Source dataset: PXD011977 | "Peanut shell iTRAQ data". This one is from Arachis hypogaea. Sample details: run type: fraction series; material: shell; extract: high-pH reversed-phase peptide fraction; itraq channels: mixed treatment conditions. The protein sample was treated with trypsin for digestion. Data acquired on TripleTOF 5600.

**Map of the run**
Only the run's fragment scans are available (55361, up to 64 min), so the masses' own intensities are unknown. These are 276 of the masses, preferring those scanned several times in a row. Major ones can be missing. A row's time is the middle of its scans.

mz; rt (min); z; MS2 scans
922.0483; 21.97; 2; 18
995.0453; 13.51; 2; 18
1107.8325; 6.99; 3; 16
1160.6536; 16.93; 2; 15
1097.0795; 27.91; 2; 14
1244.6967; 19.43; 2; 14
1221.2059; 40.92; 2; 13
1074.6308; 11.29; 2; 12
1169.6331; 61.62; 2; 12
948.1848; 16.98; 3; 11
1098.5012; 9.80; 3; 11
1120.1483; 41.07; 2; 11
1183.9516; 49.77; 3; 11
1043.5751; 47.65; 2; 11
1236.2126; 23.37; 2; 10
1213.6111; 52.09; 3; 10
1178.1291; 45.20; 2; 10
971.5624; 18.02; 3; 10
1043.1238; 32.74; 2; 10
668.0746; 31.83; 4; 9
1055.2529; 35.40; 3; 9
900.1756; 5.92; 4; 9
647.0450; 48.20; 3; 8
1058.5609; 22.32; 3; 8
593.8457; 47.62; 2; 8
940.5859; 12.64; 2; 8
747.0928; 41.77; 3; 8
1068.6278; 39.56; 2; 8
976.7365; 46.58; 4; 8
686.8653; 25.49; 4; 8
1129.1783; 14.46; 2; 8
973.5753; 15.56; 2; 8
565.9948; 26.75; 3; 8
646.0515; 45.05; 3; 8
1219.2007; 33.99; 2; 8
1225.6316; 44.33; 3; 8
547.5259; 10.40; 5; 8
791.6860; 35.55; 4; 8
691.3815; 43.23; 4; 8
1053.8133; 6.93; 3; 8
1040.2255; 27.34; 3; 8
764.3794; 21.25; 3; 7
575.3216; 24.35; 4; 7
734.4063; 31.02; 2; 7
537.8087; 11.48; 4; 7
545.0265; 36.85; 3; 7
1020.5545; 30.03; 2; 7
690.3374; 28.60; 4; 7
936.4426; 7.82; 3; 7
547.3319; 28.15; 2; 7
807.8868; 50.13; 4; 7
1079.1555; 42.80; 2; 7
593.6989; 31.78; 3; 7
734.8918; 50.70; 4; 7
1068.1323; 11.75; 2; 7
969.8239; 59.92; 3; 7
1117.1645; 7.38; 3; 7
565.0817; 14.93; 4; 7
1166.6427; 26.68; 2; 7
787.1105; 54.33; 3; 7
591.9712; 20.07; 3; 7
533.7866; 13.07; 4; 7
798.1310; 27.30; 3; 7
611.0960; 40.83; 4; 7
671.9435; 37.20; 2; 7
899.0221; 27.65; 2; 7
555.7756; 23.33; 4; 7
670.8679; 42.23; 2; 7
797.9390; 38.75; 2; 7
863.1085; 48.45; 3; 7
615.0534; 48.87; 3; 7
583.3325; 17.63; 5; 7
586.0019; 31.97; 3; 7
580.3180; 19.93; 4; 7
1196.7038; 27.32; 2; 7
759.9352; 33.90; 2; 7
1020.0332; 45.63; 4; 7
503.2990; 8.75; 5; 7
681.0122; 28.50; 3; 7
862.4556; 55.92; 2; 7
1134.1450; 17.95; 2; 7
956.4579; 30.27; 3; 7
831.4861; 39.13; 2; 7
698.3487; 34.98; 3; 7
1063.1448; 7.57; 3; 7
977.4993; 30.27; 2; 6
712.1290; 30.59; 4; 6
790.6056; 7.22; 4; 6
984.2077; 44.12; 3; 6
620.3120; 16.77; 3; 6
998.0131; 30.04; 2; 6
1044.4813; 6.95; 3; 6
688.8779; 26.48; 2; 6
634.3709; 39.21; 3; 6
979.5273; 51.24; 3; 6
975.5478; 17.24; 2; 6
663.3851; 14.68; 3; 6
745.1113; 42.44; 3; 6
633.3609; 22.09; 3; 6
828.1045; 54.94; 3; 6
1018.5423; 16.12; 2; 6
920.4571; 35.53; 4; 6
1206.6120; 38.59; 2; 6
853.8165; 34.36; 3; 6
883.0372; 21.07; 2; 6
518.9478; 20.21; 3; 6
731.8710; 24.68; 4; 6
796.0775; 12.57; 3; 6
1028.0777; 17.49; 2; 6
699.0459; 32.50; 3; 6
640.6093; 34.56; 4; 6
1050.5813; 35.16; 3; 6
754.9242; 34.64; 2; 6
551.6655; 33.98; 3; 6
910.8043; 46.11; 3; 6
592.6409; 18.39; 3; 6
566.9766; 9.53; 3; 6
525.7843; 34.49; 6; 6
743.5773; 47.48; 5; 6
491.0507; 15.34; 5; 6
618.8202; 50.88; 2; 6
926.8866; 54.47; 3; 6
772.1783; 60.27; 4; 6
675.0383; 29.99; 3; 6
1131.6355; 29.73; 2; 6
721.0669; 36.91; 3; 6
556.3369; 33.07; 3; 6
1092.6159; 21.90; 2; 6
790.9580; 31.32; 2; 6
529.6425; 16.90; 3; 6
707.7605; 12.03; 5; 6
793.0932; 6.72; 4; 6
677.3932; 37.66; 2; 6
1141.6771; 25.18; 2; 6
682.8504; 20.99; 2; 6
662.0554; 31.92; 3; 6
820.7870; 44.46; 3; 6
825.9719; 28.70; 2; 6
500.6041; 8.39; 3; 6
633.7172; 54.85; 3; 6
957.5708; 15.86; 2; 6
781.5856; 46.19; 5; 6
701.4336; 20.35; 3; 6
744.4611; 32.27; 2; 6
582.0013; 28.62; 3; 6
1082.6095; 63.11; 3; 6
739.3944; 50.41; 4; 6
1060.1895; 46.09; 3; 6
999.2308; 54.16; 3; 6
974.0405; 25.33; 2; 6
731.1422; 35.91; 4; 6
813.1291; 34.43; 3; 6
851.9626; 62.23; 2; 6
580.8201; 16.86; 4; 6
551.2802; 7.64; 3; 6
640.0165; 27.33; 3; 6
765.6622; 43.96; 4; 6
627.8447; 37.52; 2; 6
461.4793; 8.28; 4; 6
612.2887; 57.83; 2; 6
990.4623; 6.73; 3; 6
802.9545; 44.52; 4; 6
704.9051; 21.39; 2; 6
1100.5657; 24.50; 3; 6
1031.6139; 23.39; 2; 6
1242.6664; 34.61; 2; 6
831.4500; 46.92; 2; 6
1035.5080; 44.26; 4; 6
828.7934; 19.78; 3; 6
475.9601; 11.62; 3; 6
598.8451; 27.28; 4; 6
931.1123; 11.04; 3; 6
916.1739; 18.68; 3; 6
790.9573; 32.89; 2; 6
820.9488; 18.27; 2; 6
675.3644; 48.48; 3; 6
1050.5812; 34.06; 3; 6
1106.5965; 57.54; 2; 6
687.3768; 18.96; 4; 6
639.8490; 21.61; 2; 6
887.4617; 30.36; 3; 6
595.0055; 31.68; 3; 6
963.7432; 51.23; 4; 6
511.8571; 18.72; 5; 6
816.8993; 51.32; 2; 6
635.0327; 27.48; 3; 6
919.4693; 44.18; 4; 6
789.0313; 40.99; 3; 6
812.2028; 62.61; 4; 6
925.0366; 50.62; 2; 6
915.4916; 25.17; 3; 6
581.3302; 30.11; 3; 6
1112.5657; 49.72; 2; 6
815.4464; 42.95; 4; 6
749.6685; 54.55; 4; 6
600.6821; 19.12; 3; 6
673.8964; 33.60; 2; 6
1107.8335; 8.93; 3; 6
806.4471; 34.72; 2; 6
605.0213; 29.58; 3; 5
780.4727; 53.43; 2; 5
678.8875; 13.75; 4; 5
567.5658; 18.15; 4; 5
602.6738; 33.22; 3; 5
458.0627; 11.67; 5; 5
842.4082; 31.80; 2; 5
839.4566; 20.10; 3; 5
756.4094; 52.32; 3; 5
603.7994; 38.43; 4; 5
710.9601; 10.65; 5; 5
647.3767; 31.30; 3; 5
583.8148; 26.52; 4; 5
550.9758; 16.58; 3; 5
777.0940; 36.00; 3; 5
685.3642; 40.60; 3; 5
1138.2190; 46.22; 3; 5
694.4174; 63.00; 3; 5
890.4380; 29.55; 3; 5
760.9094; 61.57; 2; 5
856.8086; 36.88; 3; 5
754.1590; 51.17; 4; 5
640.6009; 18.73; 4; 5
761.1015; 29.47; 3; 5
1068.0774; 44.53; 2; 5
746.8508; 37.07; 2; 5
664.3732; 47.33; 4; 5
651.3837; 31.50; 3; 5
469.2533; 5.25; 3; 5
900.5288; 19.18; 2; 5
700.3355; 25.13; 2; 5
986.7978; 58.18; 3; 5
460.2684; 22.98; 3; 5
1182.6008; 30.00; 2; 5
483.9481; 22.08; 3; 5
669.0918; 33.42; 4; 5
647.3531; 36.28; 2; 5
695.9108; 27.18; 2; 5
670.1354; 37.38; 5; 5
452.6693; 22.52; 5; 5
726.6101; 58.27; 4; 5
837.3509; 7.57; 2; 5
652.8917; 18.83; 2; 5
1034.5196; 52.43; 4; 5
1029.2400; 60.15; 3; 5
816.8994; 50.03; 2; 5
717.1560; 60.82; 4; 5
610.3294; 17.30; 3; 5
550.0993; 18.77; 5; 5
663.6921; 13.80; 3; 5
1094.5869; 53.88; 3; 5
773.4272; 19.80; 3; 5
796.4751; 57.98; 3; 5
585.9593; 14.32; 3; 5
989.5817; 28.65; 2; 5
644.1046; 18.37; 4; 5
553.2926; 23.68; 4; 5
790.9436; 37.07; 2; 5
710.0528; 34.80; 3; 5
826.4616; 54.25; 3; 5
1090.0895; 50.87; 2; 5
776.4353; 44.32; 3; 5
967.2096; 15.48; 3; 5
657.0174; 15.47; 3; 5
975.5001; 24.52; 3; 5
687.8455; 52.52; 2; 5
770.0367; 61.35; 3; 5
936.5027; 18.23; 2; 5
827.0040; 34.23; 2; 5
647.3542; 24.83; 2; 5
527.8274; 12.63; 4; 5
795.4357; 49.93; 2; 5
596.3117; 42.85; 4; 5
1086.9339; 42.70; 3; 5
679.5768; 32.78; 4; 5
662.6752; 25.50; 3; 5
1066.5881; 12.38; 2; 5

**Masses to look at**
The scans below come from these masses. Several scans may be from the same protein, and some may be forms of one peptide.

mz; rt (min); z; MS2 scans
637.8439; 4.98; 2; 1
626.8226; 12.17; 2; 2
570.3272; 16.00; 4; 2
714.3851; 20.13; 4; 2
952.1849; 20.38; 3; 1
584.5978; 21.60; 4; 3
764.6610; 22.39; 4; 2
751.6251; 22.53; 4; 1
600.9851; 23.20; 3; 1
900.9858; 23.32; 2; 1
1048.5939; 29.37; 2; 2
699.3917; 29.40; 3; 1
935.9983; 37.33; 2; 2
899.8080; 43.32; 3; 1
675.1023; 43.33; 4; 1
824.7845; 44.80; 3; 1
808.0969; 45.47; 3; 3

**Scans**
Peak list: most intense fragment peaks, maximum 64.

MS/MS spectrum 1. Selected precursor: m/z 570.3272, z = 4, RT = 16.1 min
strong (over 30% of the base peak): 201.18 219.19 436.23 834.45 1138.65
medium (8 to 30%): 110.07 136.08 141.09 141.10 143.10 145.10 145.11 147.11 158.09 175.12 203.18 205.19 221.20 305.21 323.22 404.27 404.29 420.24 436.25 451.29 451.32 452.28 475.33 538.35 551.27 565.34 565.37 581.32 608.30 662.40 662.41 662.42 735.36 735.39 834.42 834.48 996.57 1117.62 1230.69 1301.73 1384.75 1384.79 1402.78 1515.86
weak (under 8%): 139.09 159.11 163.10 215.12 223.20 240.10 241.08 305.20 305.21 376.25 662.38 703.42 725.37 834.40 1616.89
Ion assignments:
ion	m/z
y1+ +K(itraq8)	451.32
y2+ +N	565.37
y3+ +P	662.41
b1+ +(itraq8)-D	420.24
b7+	1117.62
b8+ +I	1230.69
b9+ +A	1301.73
b10+ +T	1402.78
b11+ +L	1515.86
b12+ +T	1616.89
b10-H2O+	1384.79
cleaved tag	305.21
Putative peptide: (itraq8)-DITERPTIATLTPNK(itraq8)
Confidence: 99%
Could also be: nothing close
Source protein: Fe2OG dioxygenase domain-containing protein (Ahy_B04g070343, A0A444ZGE3)

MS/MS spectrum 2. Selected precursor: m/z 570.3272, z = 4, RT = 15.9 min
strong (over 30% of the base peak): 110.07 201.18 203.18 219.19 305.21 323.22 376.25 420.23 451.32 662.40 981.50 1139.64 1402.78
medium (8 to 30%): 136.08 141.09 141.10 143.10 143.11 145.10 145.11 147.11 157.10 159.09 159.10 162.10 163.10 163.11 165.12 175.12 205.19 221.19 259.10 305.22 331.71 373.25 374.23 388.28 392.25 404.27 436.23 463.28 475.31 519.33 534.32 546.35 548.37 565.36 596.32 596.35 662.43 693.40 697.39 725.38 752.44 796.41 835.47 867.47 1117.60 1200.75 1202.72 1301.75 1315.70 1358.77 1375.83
Same precursor as scan 1 and at about the same time. The peaks in common include that scan's b1+, b7+, b9+, b10+, y1+, y2+ and y3+.
Ion assignments:
ion	m/z
y1+ +K(itraq8)	451.32
y2+ +N	565.36
y3+ +P	662.40
y3++	331.71
b1+ +(itraq8)-D	420.23
b7+	1117.60
b9+ +IA	1301.75
b10+ +T	1402.78
b10-NH3++	693.40
a1+	392.25
Putative peptide: (itraq8)-DITERPTIATLTPNK(itraq8)
Confidence: 99%
Could also be: nothing close
Source protein: Fe2OG dioxygenase domain-containing protein (Ahy_B04g070343, A0A444ZGE3)

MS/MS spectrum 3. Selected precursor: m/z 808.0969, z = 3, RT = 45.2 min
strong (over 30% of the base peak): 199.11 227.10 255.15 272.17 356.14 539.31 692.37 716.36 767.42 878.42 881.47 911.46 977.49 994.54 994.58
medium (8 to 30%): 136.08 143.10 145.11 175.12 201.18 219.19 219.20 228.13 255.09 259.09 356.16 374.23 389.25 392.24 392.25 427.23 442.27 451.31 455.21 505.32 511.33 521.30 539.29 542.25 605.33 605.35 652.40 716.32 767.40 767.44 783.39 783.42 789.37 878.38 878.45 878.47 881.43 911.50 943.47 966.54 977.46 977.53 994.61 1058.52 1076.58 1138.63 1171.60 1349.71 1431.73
Ion assignments:
ion	m/z
y1+ +R	175.12
y3+ +TL	389.25
y6+ +PDD	716.36
y8+ +QV	943.47
y9+ +D	1058.52
y10+ +I	1171.60
b2+ +(itraq8)-SL	505.32
b4+ +YD	783.42
b5+ +Q	911.46
immonium Y	136.08
Putative peptide: (itraq8)-SLYDQINLIDQVPDDTLR
Confidence: 90%
Could also be: nothing close
Source protein: NADH dehydrogenase [ubiquinone] 1 alpha subcomplex assembly factor 3 (Ahy_B09g095521, A0A444XEE8)

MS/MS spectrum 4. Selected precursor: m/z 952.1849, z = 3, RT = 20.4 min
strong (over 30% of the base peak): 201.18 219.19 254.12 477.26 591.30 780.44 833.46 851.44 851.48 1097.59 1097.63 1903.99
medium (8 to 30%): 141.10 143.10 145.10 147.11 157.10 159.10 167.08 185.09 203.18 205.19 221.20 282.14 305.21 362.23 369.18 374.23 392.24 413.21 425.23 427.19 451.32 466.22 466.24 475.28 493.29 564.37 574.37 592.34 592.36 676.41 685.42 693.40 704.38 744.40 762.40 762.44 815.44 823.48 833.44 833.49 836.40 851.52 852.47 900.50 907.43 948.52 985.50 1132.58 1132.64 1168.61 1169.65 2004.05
Ion assignments:
ion	m/z
y1+ +K(itraq8)	451.32
y3+ +FS	685.42
y7+	1097.63
y17+	2004.05
b1+ +(itraq8)-S	392.24
b2+ +T	493.29
b3+ +V	592.36
b4+ +T	693.40
b5+ +S	780.44
b6+ +A	851.48
b7+ +P	948.52
b2-H2O+	475.28
b5-H2O+	762.44
b6-H2O+	833.46
a3+	564.37
a6+	823.48
internal PPS	282.14
cleaved tag	305.21
Putative peptide: (itraq8)-STVTSAPPSPSPSSVAPSVEFSK(itraq8)
Confidence: 90%
Could also be: nothing close
Source protein: glucose-6-phosphate 1-epimerase (Ahy_B04g070652, A0A444ZI52)

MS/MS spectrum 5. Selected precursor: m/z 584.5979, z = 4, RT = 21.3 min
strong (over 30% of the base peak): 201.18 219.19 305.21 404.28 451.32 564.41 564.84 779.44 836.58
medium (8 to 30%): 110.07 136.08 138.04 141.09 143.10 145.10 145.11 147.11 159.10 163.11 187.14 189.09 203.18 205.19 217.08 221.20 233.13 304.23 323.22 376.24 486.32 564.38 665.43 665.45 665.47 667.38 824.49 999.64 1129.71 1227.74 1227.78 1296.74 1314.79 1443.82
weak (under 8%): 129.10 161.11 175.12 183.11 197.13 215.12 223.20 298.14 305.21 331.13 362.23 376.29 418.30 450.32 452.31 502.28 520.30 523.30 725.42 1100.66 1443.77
Ion assignments:
ion	m/z
y1+ +K(itraq8)	451.32
y3+ +TL	665.45
b1+ +(itraq8)-V	404.28
b2+ +K(itraq8)	836.58
b3+ +Y	999.64
b4++ +E	564.84
b5+ +V	1227.74
b7+ +SE	1443.82
b8++ +N	779.44
a1+	376.29
immonium Y	136.08
cleaved tag	305.21
Putative peptide: (itraq8)-VK(itraq8)YEVSENLTLK(itraq8)
Confidence: 99%
Could also be: nothing close
Source protein: Mitochondrial import receptor subunit TOM40-1 (Ahy_B03g062440, A0A444ZU48)

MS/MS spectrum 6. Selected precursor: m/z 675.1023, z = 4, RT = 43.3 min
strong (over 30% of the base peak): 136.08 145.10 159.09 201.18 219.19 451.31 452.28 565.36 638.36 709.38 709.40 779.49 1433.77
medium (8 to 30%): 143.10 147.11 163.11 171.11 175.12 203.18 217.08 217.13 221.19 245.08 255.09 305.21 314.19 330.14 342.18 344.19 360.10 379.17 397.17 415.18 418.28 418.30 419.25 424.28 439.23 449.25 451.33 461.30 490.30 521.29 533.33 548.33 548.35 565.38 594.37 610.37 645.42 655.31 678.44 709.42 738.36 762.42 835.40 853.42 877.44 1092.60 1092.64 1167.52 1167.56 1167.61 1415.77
Ion assignments:
ion	m/z
y1+ +K(itraq8)	451.31
y2+ +N	565.36
y3+ +L	678.44
y4+ +T	779.49
y7+ +PTN(deam)	1092.60
y10+ +PPF	1433.77
b1+ +(itraq8)-F	452.28
b2+ +W	638.36
b3+ +A	709.40
b7+	1167.56
y2-NH3+	548.33
y10-H2O+	1415.77
a1+	424.28
a2+	610.37
internal PPF	342.18
internal AVDE	415.18
internal PPPF	439.23
internal PPFPTN(deam)	655.31
immonium W	159.09
Putative peptide: (itraq8)-FWAVDEDPPPFPTN(deam)TLNK(itraq8)
Confidence: 85%
Could also be: (itraq8)-FWAVDEDPPPFPTNTLNK(itraq8) selected as M+1 (prob. 10%)
Source protein: glucose-6-phosphate 1-epimerase (Ahy_B04g070652, A0A444ZI52)

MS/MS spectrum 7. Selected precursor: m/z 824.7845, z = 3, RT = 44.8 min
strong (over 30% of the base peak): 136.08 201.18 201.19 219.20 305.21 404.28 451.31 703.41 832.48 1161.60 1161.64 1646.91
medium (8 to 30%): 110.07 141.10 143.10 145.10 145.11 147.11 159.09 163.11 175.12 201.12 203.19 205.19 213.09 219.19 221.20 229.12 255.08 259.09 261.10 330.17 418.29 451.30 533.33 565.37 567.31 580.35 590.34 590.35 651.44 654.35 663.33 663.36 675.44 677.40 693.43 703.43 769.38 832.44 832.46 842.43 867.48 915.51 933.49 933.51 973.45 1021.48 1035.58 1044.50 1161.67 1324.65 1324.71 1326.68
Ion assignments:
ion	m/z
y1+ +K(itraq8)	451.31
y2+ +N	565.37
y3+ +Q	693.43
y6+ +DNL	1035.58
b1+ +(itraq8)-V	404.28
b2+ +E	533.33
b3+ +G	590.34
b4+ +L	703.43
b5+ +E	832.46
b6+ +T	933.51
b8+ +LD	1161.64
b9+ +Y	1324.71
y13-NH3++	933.49
b6-H2O+	915.51
a4+	675.44
internal TLD	330.17
immonium Y	136.08
Putative peptide: (itraq8)-VEGLETLDYLDNLQNK(itraq8)
Confidence: 99%
Could also be: nothing close
Source protein: glucose-6-phosphate 1-epimerase (Ahy_B04g070652, A0A444ZI52)

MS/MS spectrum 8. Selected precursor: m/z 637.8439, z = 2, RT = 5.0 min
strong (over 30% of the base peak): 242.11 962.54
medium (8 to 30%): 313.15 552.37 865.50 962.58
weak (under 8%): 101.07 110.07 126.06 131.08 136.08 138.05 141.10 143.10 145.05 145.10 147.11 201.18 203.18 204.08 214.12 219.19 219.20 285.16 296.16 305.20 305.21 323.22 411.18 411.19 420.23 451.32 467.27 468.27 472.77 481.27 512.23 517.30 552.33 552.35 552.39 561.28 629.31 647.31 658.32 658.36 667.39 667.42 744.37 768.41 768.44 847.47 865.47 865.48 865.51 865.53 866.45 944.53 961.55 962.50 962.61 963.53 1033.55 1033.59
Ion assignments:
ion	m/z
y1+ +K(itraq8)	451.32
y2+ +T	552.37
y3+ +D	667.39
y4+ +T	768.44
y5+ +P	865.50
y6+ +P	962.54
y7+ +A	1033.59
y7++	517.30
b2+ +(ac)-AQ	242.11
b3+ +A	313.15
y5-H2O+	847.47
y6-H2O+	944.53
y6-H2O++	472.77
a2+	214.12
a3+	285.16
internal PPT	296.16
internal PPTDT	512.23
immonium Q	101.07
cleaved tag	305.21
Putative peptide: (ac)-AQAPPTDTK(itraq8)
Confidence: 99%
Could also be: nothing close
Source protein: Mitochondrial import receptor subunit TOM40-1 (Ahy_B03g062440, A0A444ZU48)

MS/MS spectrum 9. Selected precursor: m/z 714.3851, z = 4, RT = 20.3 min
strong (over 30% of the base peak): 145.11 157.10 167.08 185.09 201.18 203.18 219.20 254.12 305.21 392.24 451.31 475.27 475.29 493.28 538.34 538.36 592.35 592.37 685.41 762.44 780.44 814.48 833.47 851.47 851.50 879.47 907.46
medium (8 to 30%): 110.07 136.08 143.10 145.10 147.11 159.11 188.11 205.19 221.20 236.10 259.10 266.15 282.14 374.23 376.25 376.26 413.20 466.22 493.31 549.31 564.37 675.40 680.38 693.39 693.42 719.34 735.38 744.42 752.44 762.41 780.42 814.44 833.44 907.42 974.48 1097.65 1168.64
The same neutral mass as scan 4, at another charge and at about the same time. The peaks in common include scan 4's b1+, b2+, b3+, b5+, b6+ and y3+.
Ion assignments:
ion	m/z
y1+ +K(itraq8)	451.31
y2+ +S	538.36
y3+ +F	685.41
y4+ +E	814.44
y7++ +PSV	549.31
y8+ +A	1168.64
b1+ +(itraq8)-S	392.24
b2+ +T	493.28
b3+ +V	592.37
b4+ +T	693.42
b5+ +S	780.44
b6+ +A	851.47
b2-H2O+	475.29
b4-H2O+	675.40
b5-H2O+	762.44
b6-H2O+	833.47
a3+	564.37
a5+	752.44
internal APP	266.15
internal PPS	282.14
internal PSVE	413.20
cleaved tag	305.21
Putative peptide: (itraq8)-STVTSAPPSPSPSSVAPSVEFSK(itraq8)
Confidence: 99%
Could also be: nothing close
Source protein: glucose-6-phosphate 1-epimerase (Ahy_B04g070652, A0A444ZI52)

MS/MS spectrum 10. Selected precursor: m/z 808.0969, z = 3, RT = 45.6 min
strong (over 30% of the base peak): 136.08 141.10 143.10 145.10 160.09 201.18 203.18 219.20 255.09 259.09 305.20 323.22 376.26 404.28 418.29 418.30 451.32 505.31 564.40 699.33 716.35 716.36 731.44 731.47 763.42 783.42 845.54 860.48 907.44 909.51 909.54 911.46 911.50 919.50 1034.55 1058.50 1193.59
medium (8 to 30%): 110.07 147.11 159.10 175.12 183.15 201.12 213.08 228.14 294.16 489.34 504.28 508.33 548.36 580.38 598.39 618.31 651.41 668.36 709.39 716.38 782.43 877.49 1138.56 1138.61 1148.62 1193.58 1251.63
Same precursor as scan 3 and at about the same time. Recurring here: scan 3's b4+, b5+, y6+ and y9+.
Ion assignments:
ion	m/z
y4+	504.28
y6+ +PD	716.36
y9+ +DQV	1058.50
b4+	783.42
b5+ +Q	911.46
b7+ +IN	1138.61
y6-NH3+	699.33
immonium Y	136.08
Putative peptide: (itraq8)-SLYDQINLIDQVPDDTLR
Confidence: 60%
Could also be: none of these (prob. 40%)
Source protein: NADH dehydrogenase [ubiquinone] 1 alpha subcomplex assembly factor 3 (Ahy_B09g095521, A0A444XEE8), if the peptide is right

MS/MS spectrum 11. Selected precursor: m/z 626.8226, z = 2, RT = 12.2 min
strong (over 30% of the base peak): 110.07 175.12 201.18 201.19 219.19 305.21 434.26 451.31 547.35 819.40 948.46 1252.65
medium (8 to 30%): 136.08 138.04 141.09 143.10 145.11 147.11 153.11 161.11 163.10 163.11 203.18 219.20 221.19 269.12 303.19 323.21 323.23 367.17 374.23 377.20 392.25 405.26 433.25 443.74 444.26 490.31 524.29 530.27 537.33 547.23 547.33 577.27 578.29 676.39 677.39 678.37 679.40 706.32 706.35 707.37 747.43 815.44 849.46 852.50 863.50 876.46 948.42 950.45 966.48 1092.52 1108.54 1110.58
Ion assignments:
ion	m/z
y1+ +R	175.12
y3+ +MA	377.20
y5+ +AE	577.27
y6+ +E	706.32
y7+ +I	819.40
b1+ +(itraq8)-E	434.26
b2+ +I	547.35
b3+ +E	676.39
b4+ +A	747.43
b5+ +E	876.46
prec+	1252.65
cleaved tag	305.21
Putative peptide: (itraq8)-EIEAEMAR
Confidence: 99%
Could also be: nothing close
Source protein: Developmentally-regulated G-protein (Ahy_B09g095789, A0A444XHH6)

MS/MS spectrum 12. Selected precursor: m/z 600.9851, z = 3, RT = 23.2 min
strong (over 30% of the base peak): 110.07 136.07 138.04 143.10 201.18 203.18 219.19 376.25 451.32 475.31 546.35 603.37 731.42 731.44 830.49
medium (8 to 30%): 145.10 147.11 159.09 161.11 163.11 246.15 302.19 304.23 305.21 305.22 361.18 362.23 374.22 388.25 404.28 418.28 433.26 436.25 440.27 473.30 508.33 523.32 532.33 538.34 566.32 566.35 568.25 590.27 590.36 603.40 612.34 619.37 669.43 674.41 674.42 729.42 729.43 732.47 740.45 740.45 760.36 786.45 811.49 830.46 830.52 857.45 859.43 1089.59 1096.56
Ion assignments:
ion	m/z
y2+ +AR	246.15
y3+ +D	361.18
y7+	760.36
y8+ +V	859.43
b1+ +(itraq8)-A	376.25
b2+ +P	473.30
b4+ +PV	669.43
b5+ +A	740.45
b6+ +A	811.49
Putative peptide: (itraq8)-APPVAAMVGINN(deam)DAR
Confidence: 50%
Could also be: (itraq8)-APPVAAMVGIN(deam)NDAR (prob. 10%); none of these (prob. 40%)
Source protein: CTLH domain-containing protein (Ahy_A01g001235, A0A445EMG6), if the peptide is right

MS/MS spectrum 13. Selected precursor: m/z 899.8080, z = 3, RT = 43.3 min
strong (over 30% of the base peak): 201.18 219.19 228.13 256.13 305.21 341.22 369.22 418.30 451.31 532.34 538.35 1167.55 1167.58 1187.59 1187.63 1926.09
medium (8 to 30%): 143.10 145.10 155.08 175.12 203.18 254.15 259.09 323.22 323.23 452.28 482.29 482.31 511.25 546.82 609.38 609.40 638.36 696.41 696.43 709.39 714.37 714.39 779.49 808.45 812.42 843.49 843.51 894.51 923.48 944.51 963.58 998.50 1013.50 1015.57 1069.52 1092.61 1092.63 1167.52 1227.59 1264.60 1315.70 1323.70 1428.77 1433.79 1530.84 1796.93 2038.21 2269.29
The same neutral mass as scan 6, in a different charge state and at about the same time. The peaks in common include scan 6's b1+, b2+, b3+, b7+, y1+, y4+ and y10+.
Ion assignments:
ion	m/z
y1+ +K(itraq8)	451.31
y4+ +TLN	779.49
y5+ +N(deam)	894.51
y7+ +PT	1092.63
y7++	546.82
y10+ +PPF	1433.79
y11+ +P	1530.84
b1+ +(itraq8)-F	452.28
b2+ +W	638.36
b3+ +A	709.39
b5+ +VD	923.48
b7+ +ED	1167.55
b8+ +P	1264.60
cleaved tag	305.21
Putative peptide: (itraq8)-FWAVDEDPPPFPTN(deam)TLNK(itraq8)
Confidence: 95%
Could also be: nothing close
Source protein: glucose-6-phosphate 1-epimerase (Ahy_B04g070652, A0A444ZI52)

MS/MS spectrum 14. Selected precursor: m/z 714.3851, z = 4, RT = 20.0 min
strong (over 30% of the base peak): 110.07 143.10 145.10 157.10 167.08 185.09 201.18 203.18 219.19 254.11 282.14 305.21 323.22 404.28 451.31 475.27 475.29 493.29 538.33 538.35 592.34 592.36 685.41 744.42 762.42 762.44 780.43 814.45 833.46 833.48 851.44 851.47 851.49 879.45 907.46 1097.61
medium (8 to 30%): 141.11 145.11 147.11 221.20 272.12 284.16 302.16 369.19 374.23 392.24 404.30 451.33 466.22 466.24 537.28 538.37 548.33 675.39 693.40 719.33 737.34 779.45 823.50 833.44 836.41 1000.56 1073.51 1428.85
The same precursor as scan 9 and at about the same time. Shared peaks include scan 9's b2+, b3+, b5+, b6+, y1+, y2+, y3+ and y4+.
Ion assignments:
ion	m/z
y1+ +K(itraq8)	451.31
y2+ +S	538.35
y3+ +F	685.41
y4+ +E	814.45
y6+ +SV	1000.56
y7+ +P	1097.61
b1+ +(itraq8)-S	392.24
b2+ +T	493.29
b3+ +V	592.36
b4+ +T	693.40
b5+ +S	780.43
b6+ +A	851.47
b2-H2O+	475.29
b4-H2O+	675.39
b5-H2O+	762.44
b6-H2O+	833.46
internal SPS-H2O	254.11
internal SPS	272.12
internal PPS	282.14
internal PSV	284.16
cleaved tag	305.21
Putative peptide: (itraq8)-STVTSAPPSPSPSSVAPSVEFSK(itraq8)
Confidence: 99%
Could also be: nothing close
Source protein: glucose-6-phosphate 1-epimerase (Ahy_B04g070652, A0A444ZI52)

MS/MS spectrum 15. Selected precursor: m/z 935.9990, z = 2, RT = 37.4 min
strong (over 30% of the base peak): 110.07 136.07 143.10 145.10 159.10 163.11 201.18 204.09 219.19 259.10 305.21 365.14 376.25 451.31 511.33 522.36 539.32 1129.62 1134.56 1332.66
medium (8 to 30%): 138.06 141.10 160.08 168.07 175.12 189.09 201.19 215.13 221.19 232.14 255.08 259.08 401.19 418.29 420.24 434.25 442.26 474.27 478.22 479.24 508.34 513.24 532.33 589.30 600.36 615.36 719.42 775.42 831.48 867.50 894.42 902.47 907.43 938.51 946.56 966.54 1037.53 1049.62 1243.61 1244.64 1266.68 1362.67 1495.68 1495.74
Ion assignments:
ion	m/z
y1+ +R	175.12
y4+ +DLA	474.27
y5+ +D	589.30
y9+	1037.53
y12+ +PTP	1332.66
y13+ +Y	1495.74
b1+ +(itraq8)-A	376.25
b2+ +Y	539.32
b4-H2O+	719.42
a2+	511.33
immonium Y	136.07
cleaved tag	305.21
Putative peptide: (itraq8)-AYPTPTALYDDLAR
Confidence: 70%
Could also be: none of these (prob. 30%)
Source protein: High mobility group B protein (Ahy_A05g021707, A0A445CYB8), if the peptide is right

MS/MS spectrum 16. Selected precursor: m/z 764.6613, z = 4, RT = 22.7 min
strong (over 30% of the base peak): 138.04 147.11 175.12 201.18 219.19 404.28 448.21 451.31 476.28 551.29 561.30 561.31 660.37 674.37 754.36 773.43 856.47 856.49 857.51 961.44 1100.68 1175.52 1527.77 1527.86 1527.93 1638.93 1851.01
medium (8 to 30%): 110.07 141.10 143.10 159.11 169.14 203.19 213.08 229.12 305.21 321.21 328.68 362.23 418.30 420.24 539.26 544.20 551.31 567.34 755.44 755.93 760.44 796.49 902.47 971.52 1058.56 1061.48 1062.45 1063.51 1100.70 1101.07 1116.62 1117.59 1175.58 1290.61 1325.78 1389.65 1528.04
Ion assignments:
ion	m/z
y1+ +R	175.12
y4+ +SAD	448.21
y5+ +L	561.30
y6+ +V	660.37
y8+ +PV	856.49
y9+ +D	971.52
y10+ +S	1058.56
b1+ +(itraq8)-V	404.28
b2+ +Y	567.34
b4+ +TK(itraq8)	1100.70
b6+ +PQ	1325.78
b9+ +GQQ	1638.93
b11+ +PD	1851.01
y8-NH3++	420.24
y14-H2O+	1527.77
Putative peptide: (itraq8)-VYTK(itraq8)PQGQQPDFSDPVVLSADR
Confidence: 99%
Could also be: nothing close
Source protein: Developmentally-regulated G-protein (Ahy_B09g095789, A0A444XHH6)

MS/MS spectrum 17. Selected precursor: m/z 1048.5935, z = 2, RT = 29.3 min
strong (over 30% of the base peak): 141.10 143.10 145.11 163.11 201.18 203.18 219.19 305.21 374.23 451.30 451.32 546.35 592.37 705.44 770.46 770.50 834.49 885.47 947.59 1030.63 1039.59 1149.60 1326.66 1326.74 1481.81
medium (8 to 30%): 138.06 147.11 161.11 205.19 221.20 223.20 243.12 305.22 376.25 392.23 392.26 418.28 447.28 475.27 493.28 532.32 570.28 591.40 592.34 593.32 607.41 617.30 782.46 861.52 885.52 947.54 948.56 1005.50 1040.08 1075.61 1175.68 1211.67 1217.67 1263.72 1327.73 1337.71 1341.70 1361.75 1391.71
Ion assignments:
ion	m/z
y1+ +K(itraq8)	451.32
y3+ +GV	607.41
y4+ +Y	770.46
y7+ +TYN(deam)	1149.60
y9+ +EL	1391.71
b2+ +(itraq8)-ST	493.28
b3+ +V	592.37
b4+ +L	705.44
b5+ +E	834.49
b6+ +L	947.59
b8+ +TY	1211.67
b2-H2O+	475.27
prec-H2O++	1039.59
prec-NH3++	1040.08
Putative peptide: (itraq8)-STVLELTYN(deam)YGVK(itraq8)
Confidence: 95%
Could also be: nothing close
Source protein: lactoylglutathione lyase (Ahy_A03g014445, A0A445DY22)

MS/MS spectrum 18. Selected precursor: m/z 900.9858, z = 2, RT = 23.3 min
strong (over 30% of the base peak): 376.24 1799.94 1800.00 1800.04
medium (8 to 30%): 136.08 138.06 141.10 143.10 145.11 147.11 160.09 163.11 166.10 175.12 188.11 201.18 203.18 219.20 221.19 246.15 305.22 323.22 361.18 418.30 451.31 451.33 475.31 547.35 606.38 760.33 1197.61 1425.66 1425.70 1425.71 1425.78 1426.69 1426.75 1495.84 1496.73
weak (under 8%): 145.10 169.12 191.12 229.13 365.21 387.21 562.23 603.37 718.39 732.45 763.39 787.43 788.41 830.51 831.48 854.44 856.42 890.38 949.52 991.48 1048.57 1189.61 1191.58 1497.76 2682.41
Ion assignments:
ion	m/z
y1+ +R	175.12
y2+ +A	246.15
y3+ +D	361.18
y7+	760.33
y14+	1425.71
b1+ +(itraq8)-A	376.24
y2-NH3+	229.13
Putative peptide: (itraq8)-APPVAAMVGINN(deam)DAR
Confidence: 50%
Could also be: none of these (prob. 50%)
Source protein: CTLH domain-containing protein (Ahy_A01g001235, A0A445EMG6), if the peptide is right

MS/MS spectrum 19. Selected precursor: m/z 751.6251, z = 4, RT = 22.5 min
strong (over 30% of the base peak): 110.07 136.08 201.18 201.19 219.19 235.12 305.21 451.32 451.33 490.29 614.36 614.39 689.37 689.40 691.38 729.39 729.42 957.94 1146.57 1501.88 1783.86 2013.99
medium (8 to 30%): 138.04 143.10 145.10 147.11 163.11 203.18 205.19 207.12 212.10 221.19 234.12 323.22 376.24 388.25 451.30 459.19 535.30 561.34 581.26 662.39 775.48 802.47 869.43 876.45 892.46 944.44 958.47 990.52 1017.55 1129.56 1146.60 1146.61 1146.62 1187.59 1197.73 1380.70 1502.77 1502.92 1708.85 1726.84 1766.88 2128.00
Ion assignments:
ion	m/z
y1+ +K(itraq8)	451.32
y2+ +Y	614.39
y3+ +D	729.42
y5+ +NF	990.52
b2+ +(itraq8)-AN	490.29
b3+ +A	561.34
b4+ +Q	689.40
b5+ +L	802.47
b7+ +TN	1017.55
b8+ +E	1146.61
b10+ +PH	1380.70
b13+ +MSQ	1726.84
b14+ +G	1783.86
b15++ +M	957.94
b16+ +V	2013.99
b17+ +N	2128.00
b8-NH3+	1129.56
b13-H2O+	1708.85
b14-NH3+	1766.88
immonium H	110.07
immonium Y	136.08
cleaved tag	305.21
Putative peptide: (itraq8)-ANAQLTNEPHMSQGMVNFDYK(itraq8)
Confidence: 99%
Could also be: nothing close
Source protein: Mitochondrial import receptor subunit TOM40-1 (Ahy_B03g062440, A0A444ZU48)

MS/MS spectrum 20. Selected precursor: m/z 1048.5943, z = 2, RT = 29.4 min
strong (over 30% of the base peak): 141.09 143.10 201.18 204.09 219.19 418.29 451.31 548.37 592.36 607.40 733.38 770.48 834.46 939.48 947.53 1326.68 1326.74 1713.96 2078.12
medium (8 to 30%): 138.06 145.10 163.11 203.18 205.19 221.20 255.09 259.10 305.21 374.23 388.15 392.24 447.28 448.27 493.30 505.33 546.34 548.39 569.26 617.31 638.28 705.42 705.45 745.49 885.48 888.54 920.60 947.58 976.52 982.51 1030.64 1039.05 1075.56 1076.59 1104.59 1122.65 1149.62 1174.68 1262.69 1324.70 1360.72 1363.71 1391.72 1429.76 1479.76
The same precursor as scan 17 and at about the same time. Recurring here: that scan's b3+, b6+, y1+, y3+, y4+, y7+ and y9+.
Ion assignments:
ion	m/z
y1+ +K(itraq8)	451.31
y3+ +GV	607.40
y4+ +Y	770.48
y5+ +N(deam)	885.48
y7+ +TY	1149.62
y8+ +L	1262.69
y9+ +E	1391.72
b2+ +(itraq8)-ST	493.30
b3+ +V	592.36
b4+ +L	705.45
b6+ +EL	947.58
cleaved tag	305.21
Putative peptide: (itraq8)-STVLELTYN(deam)YGVK(itraq8)
Confidence: 98%
Could also be: nothing close
Source protein: lactoylglutathione lyase (Ahy_A03g014445, A0A445DY22)

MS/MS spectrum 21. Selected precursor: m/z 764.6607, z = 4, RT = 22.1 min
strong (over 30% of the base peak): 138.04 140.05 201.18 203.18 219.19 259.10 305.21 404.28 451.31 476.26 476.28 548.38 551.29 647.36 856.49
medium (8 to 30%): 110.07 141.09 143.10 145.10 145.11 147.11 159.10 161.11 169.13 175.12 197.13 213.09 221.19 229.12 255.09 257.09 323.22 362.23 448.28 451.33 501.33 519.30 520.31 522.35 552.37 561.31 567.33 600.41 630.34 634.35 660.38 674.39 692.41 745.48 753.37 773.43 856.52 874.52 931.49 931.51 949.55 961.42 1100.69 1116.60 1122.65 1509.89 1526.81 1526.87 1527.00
The same precursor as scan 16. Recurring here: that scan's b1+, b2+, b4+, y1+, y5+, y6+ and y8+.
Ion assignments:
ion	m/z
y1+ +R	175.12
y5+	561.31
y6+ +V	660.38
y8+ +PV	856.49
b1+ +(itraq8)-V	404.28
b2+ +Y	567.33
b4+ +TK(itraq8)	1100.69
cleaved tag	305.21
Putative peptide: (itraq8)-VYTK(itraq8)PQGQQPDFSDPVVLSADR
Confidence: 90%
Could also be: nothing close
Source protein: Developmentally-regulated G-protein (Ahy_B09g095789, A0A444XHH6)

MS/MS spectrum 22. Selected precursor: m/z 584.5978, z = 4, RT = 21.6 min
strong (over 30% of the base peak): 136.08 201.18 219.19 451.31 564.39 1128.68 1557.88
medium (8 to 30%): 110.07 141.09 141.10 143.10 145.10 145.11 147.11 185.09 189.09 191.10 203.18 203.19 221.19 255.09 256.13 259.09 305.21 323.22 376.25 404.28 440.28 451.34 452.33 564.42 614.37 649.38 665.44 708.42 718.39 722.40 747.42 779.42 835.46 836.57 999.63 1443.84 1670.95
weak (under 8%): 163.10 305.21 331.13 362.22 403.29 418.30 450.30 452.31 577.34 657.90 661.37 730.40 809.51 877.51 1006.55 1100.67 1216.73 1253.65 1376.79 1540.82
Same precursor as scan 5 and at about the same time. The peaks in common include that scan's b1+, b2+, b3+, b7+, b8++, y1+ and y3+.
Ion assignments:
ion	m/z
y1+ +K(itraq8)	451.31
y2+ +L	564.39
y3+ +T	665.44
b1+ +(itraq8)-V	404.28
b2+ +K(itraq8)	836.57
b3+ +Y	999.63
b4+ +E	1128.68
b5++ +V	614.37
b6++ +S	657.90
b7+ +E	1443.84
b7++	722.40
b8+ +N	1557.88
b8++	779.42
b9+ +L	1670.95
b6-NH3++	649.38
b8-NH3+	1540.82
b10-H2O++	877.51
immonium Y	136.08
cleaved tag	305.21
Putative peptide: (itraq8)-VK(itraq8)YEVSENLTLK(itraq8)
Confidence: 99%
Could also be: nothing close
Source protein: Mitochondrial import receptor subunit TOM40-1 (Ahy_B03g062440, A0A444ZU48)

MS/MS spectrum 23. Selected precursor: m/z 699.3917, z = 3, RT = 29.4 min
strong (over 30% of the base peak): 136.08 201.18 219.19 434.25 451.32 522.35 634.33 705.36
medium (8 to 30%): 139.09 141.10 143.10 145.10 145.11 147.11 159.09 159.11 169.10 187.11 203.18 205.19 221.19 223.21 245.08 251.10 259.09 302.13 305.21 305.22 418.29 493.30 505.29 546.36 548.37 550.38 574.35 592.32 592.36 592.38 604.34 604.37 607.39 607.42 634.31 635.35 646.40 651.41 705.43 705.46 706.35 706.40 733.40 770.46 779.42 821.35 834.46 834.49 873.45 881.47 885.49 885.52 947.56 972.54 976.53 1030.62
The same neutral mass as scan 17, at another charge and at about the same time. The peaks in common include that scan's b3+, b5+, b6+, y1+, y3+ and y4+.
Ion assignments:
ion	m/z
y1+ +K(itraq8)	451.32
y3+ +GV	607.42
y4+ +Y	770.46
y5+ +N(deam)	885.49
b2+ +(itraq8)-ST	493.30
b3+ +V	592.36
b4+ +L	705.46
b5+ +E	834.49
b6+ +L	947.56
b3-H2O+	574.35
b7-H2O+	1030.62
immonium Y	136.08
Putative peptide: (itraq8)-STVLELTYN(deam)YGVK(itraq8)
Confidence: 95%
Could also be: (itraq8)-STVLELTYNYGVK(itraq8) selected as M+1 (prob. 5%)
Source protein: lactoylglutathione lyase (Ahy_A03g014445, A0A445DY22)

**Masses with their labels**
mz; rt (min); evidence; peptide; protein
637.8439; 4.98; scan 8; (ac)-AQAPPTDTK(itraq8); Mitochondrial import receptor subunit TOM40-1 (A0A444ZU48)
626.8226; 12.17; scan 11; (itraq8)-EIEAEMAR; Developmentally-regulated G-protein (A0A444XHH6)
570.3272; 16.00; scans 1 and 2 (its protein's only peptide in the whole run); (itraq8)-DITERPTIATLTPNK(itraq8); Fe2OG dioxygenase domain-containing protein (A0A444ZGE3) (rests on one peptide)
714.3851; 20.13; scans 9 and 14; (itraq8)-STVTSAPPSPSPSSVAPSVEFSK(itraq8); glucose-6-phosphate 1-epimerase (A0A444ZI52)
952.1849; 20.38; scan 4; (itraq8)-STVTSAPPSPSPSSVAPSVEFSK(itraq8); glucose-6-phosphate 1-epimerase (A0A444ZI52)
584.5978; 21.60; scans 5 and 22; (itraq8)-VK(itraq8)YEVSENLTLK(itraq8); Mitochondrial import receptor subunit TOM40-1 (A0A444ZU48)
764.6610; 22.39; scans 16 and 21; (itraq8)-VYTK(itraq8)PQGQQPDFSDPVVLSADR; Developmentally-regulated G-protein (A0A444XHH6)
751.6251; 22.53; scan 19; (itraq8)-ANAQLTNEPHMSQGMVNFDYK(itraq8); Mitochondrial import receptor subunit TOM40-1 (A0A444ZU48)
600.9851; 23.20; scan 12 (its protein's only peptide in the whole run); (itraq8)-APPVAAMVGINN(deam)DAR (uncertain); CTLH domain-containing protein (A0A445EMG6), if the peptide is right (rests on one peptide)
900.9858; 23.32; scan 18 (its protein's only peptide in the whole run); (itraq8)-APPVAAMVGINN(deam)DAR (only a guess); CTLH domain-containing protein (A0A445EMG6), if the peptide is right (rests on one peptide)
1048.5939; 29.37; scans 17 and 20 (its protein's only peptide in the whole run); (itraq8)-STVLELTYN(deam)YGVK(itraq8); lactoylglutathione lyase (A0A445DY22) (rests on one peptide)
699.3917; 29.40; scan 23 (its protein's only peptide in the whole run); (itraq8)-STVLELTYN(deam)YGVK(itraq8); lactoylglutathione lyase (A0A445DY22) (rests on one peptide)
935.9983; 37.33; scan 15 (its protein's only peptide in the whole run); (itraq8)-AYPTPTALYDDLAR (uncertain); High mobility group B protein (A0A445CYB8), if the peptide is right (rests on one peptide)
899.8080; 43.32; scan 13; (itraq8)-FWAVDEDPPPFPTN(deam)TLNK(itraq8); glucose-6-phosphate 1-epimerase (A0A444ZI52)
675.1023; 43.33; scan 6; (itraq8)-FWAVDEDPPPFPTN(deam)TLNK(itraq8); glucose-6-phosphate 1-epimerase (A0A444ZI52)
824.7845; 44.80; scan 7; (itraq8)-VEGLETLDYLDNLQNK(itraq8); glucose-6-phosphate 1-epimerase (A0A444ZI52)
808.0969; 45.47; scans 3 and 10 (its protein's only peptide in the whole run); (itraq8)-SLYDQINLIDQVPDDTLR; NADH dehydrogenase [ubiquinone] 1 alpha subcomplex assembly factor 3 (A0A444XEE8) (rests on one peptide)

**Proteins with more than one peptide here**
- Scans 4, 6, 7, 9, 13 and 14: 3 peptides of glucose-6-phosphate 1-epimerase (Ahy_B04g070652, A0A444ZI52). These scans cover residues 8-30, 129-146 and 217-232 of its 351 residues.
- Scans 5, 8, 19 and 22: 3 peptides of Mitochondrial import receptor subunit TOM40-1 (Ahy_B03g062440, A0A444ZU48). These scans cover residues 2-10 and 113-145 of its 302 residues.
- Scans 11, 16 and 21: 2 peptides of Developmentally-regulated G-protein (Ahy_B09g095789, A0A444XHH6). These scans cover residues 9-16 and 292-313 of its 399 residues.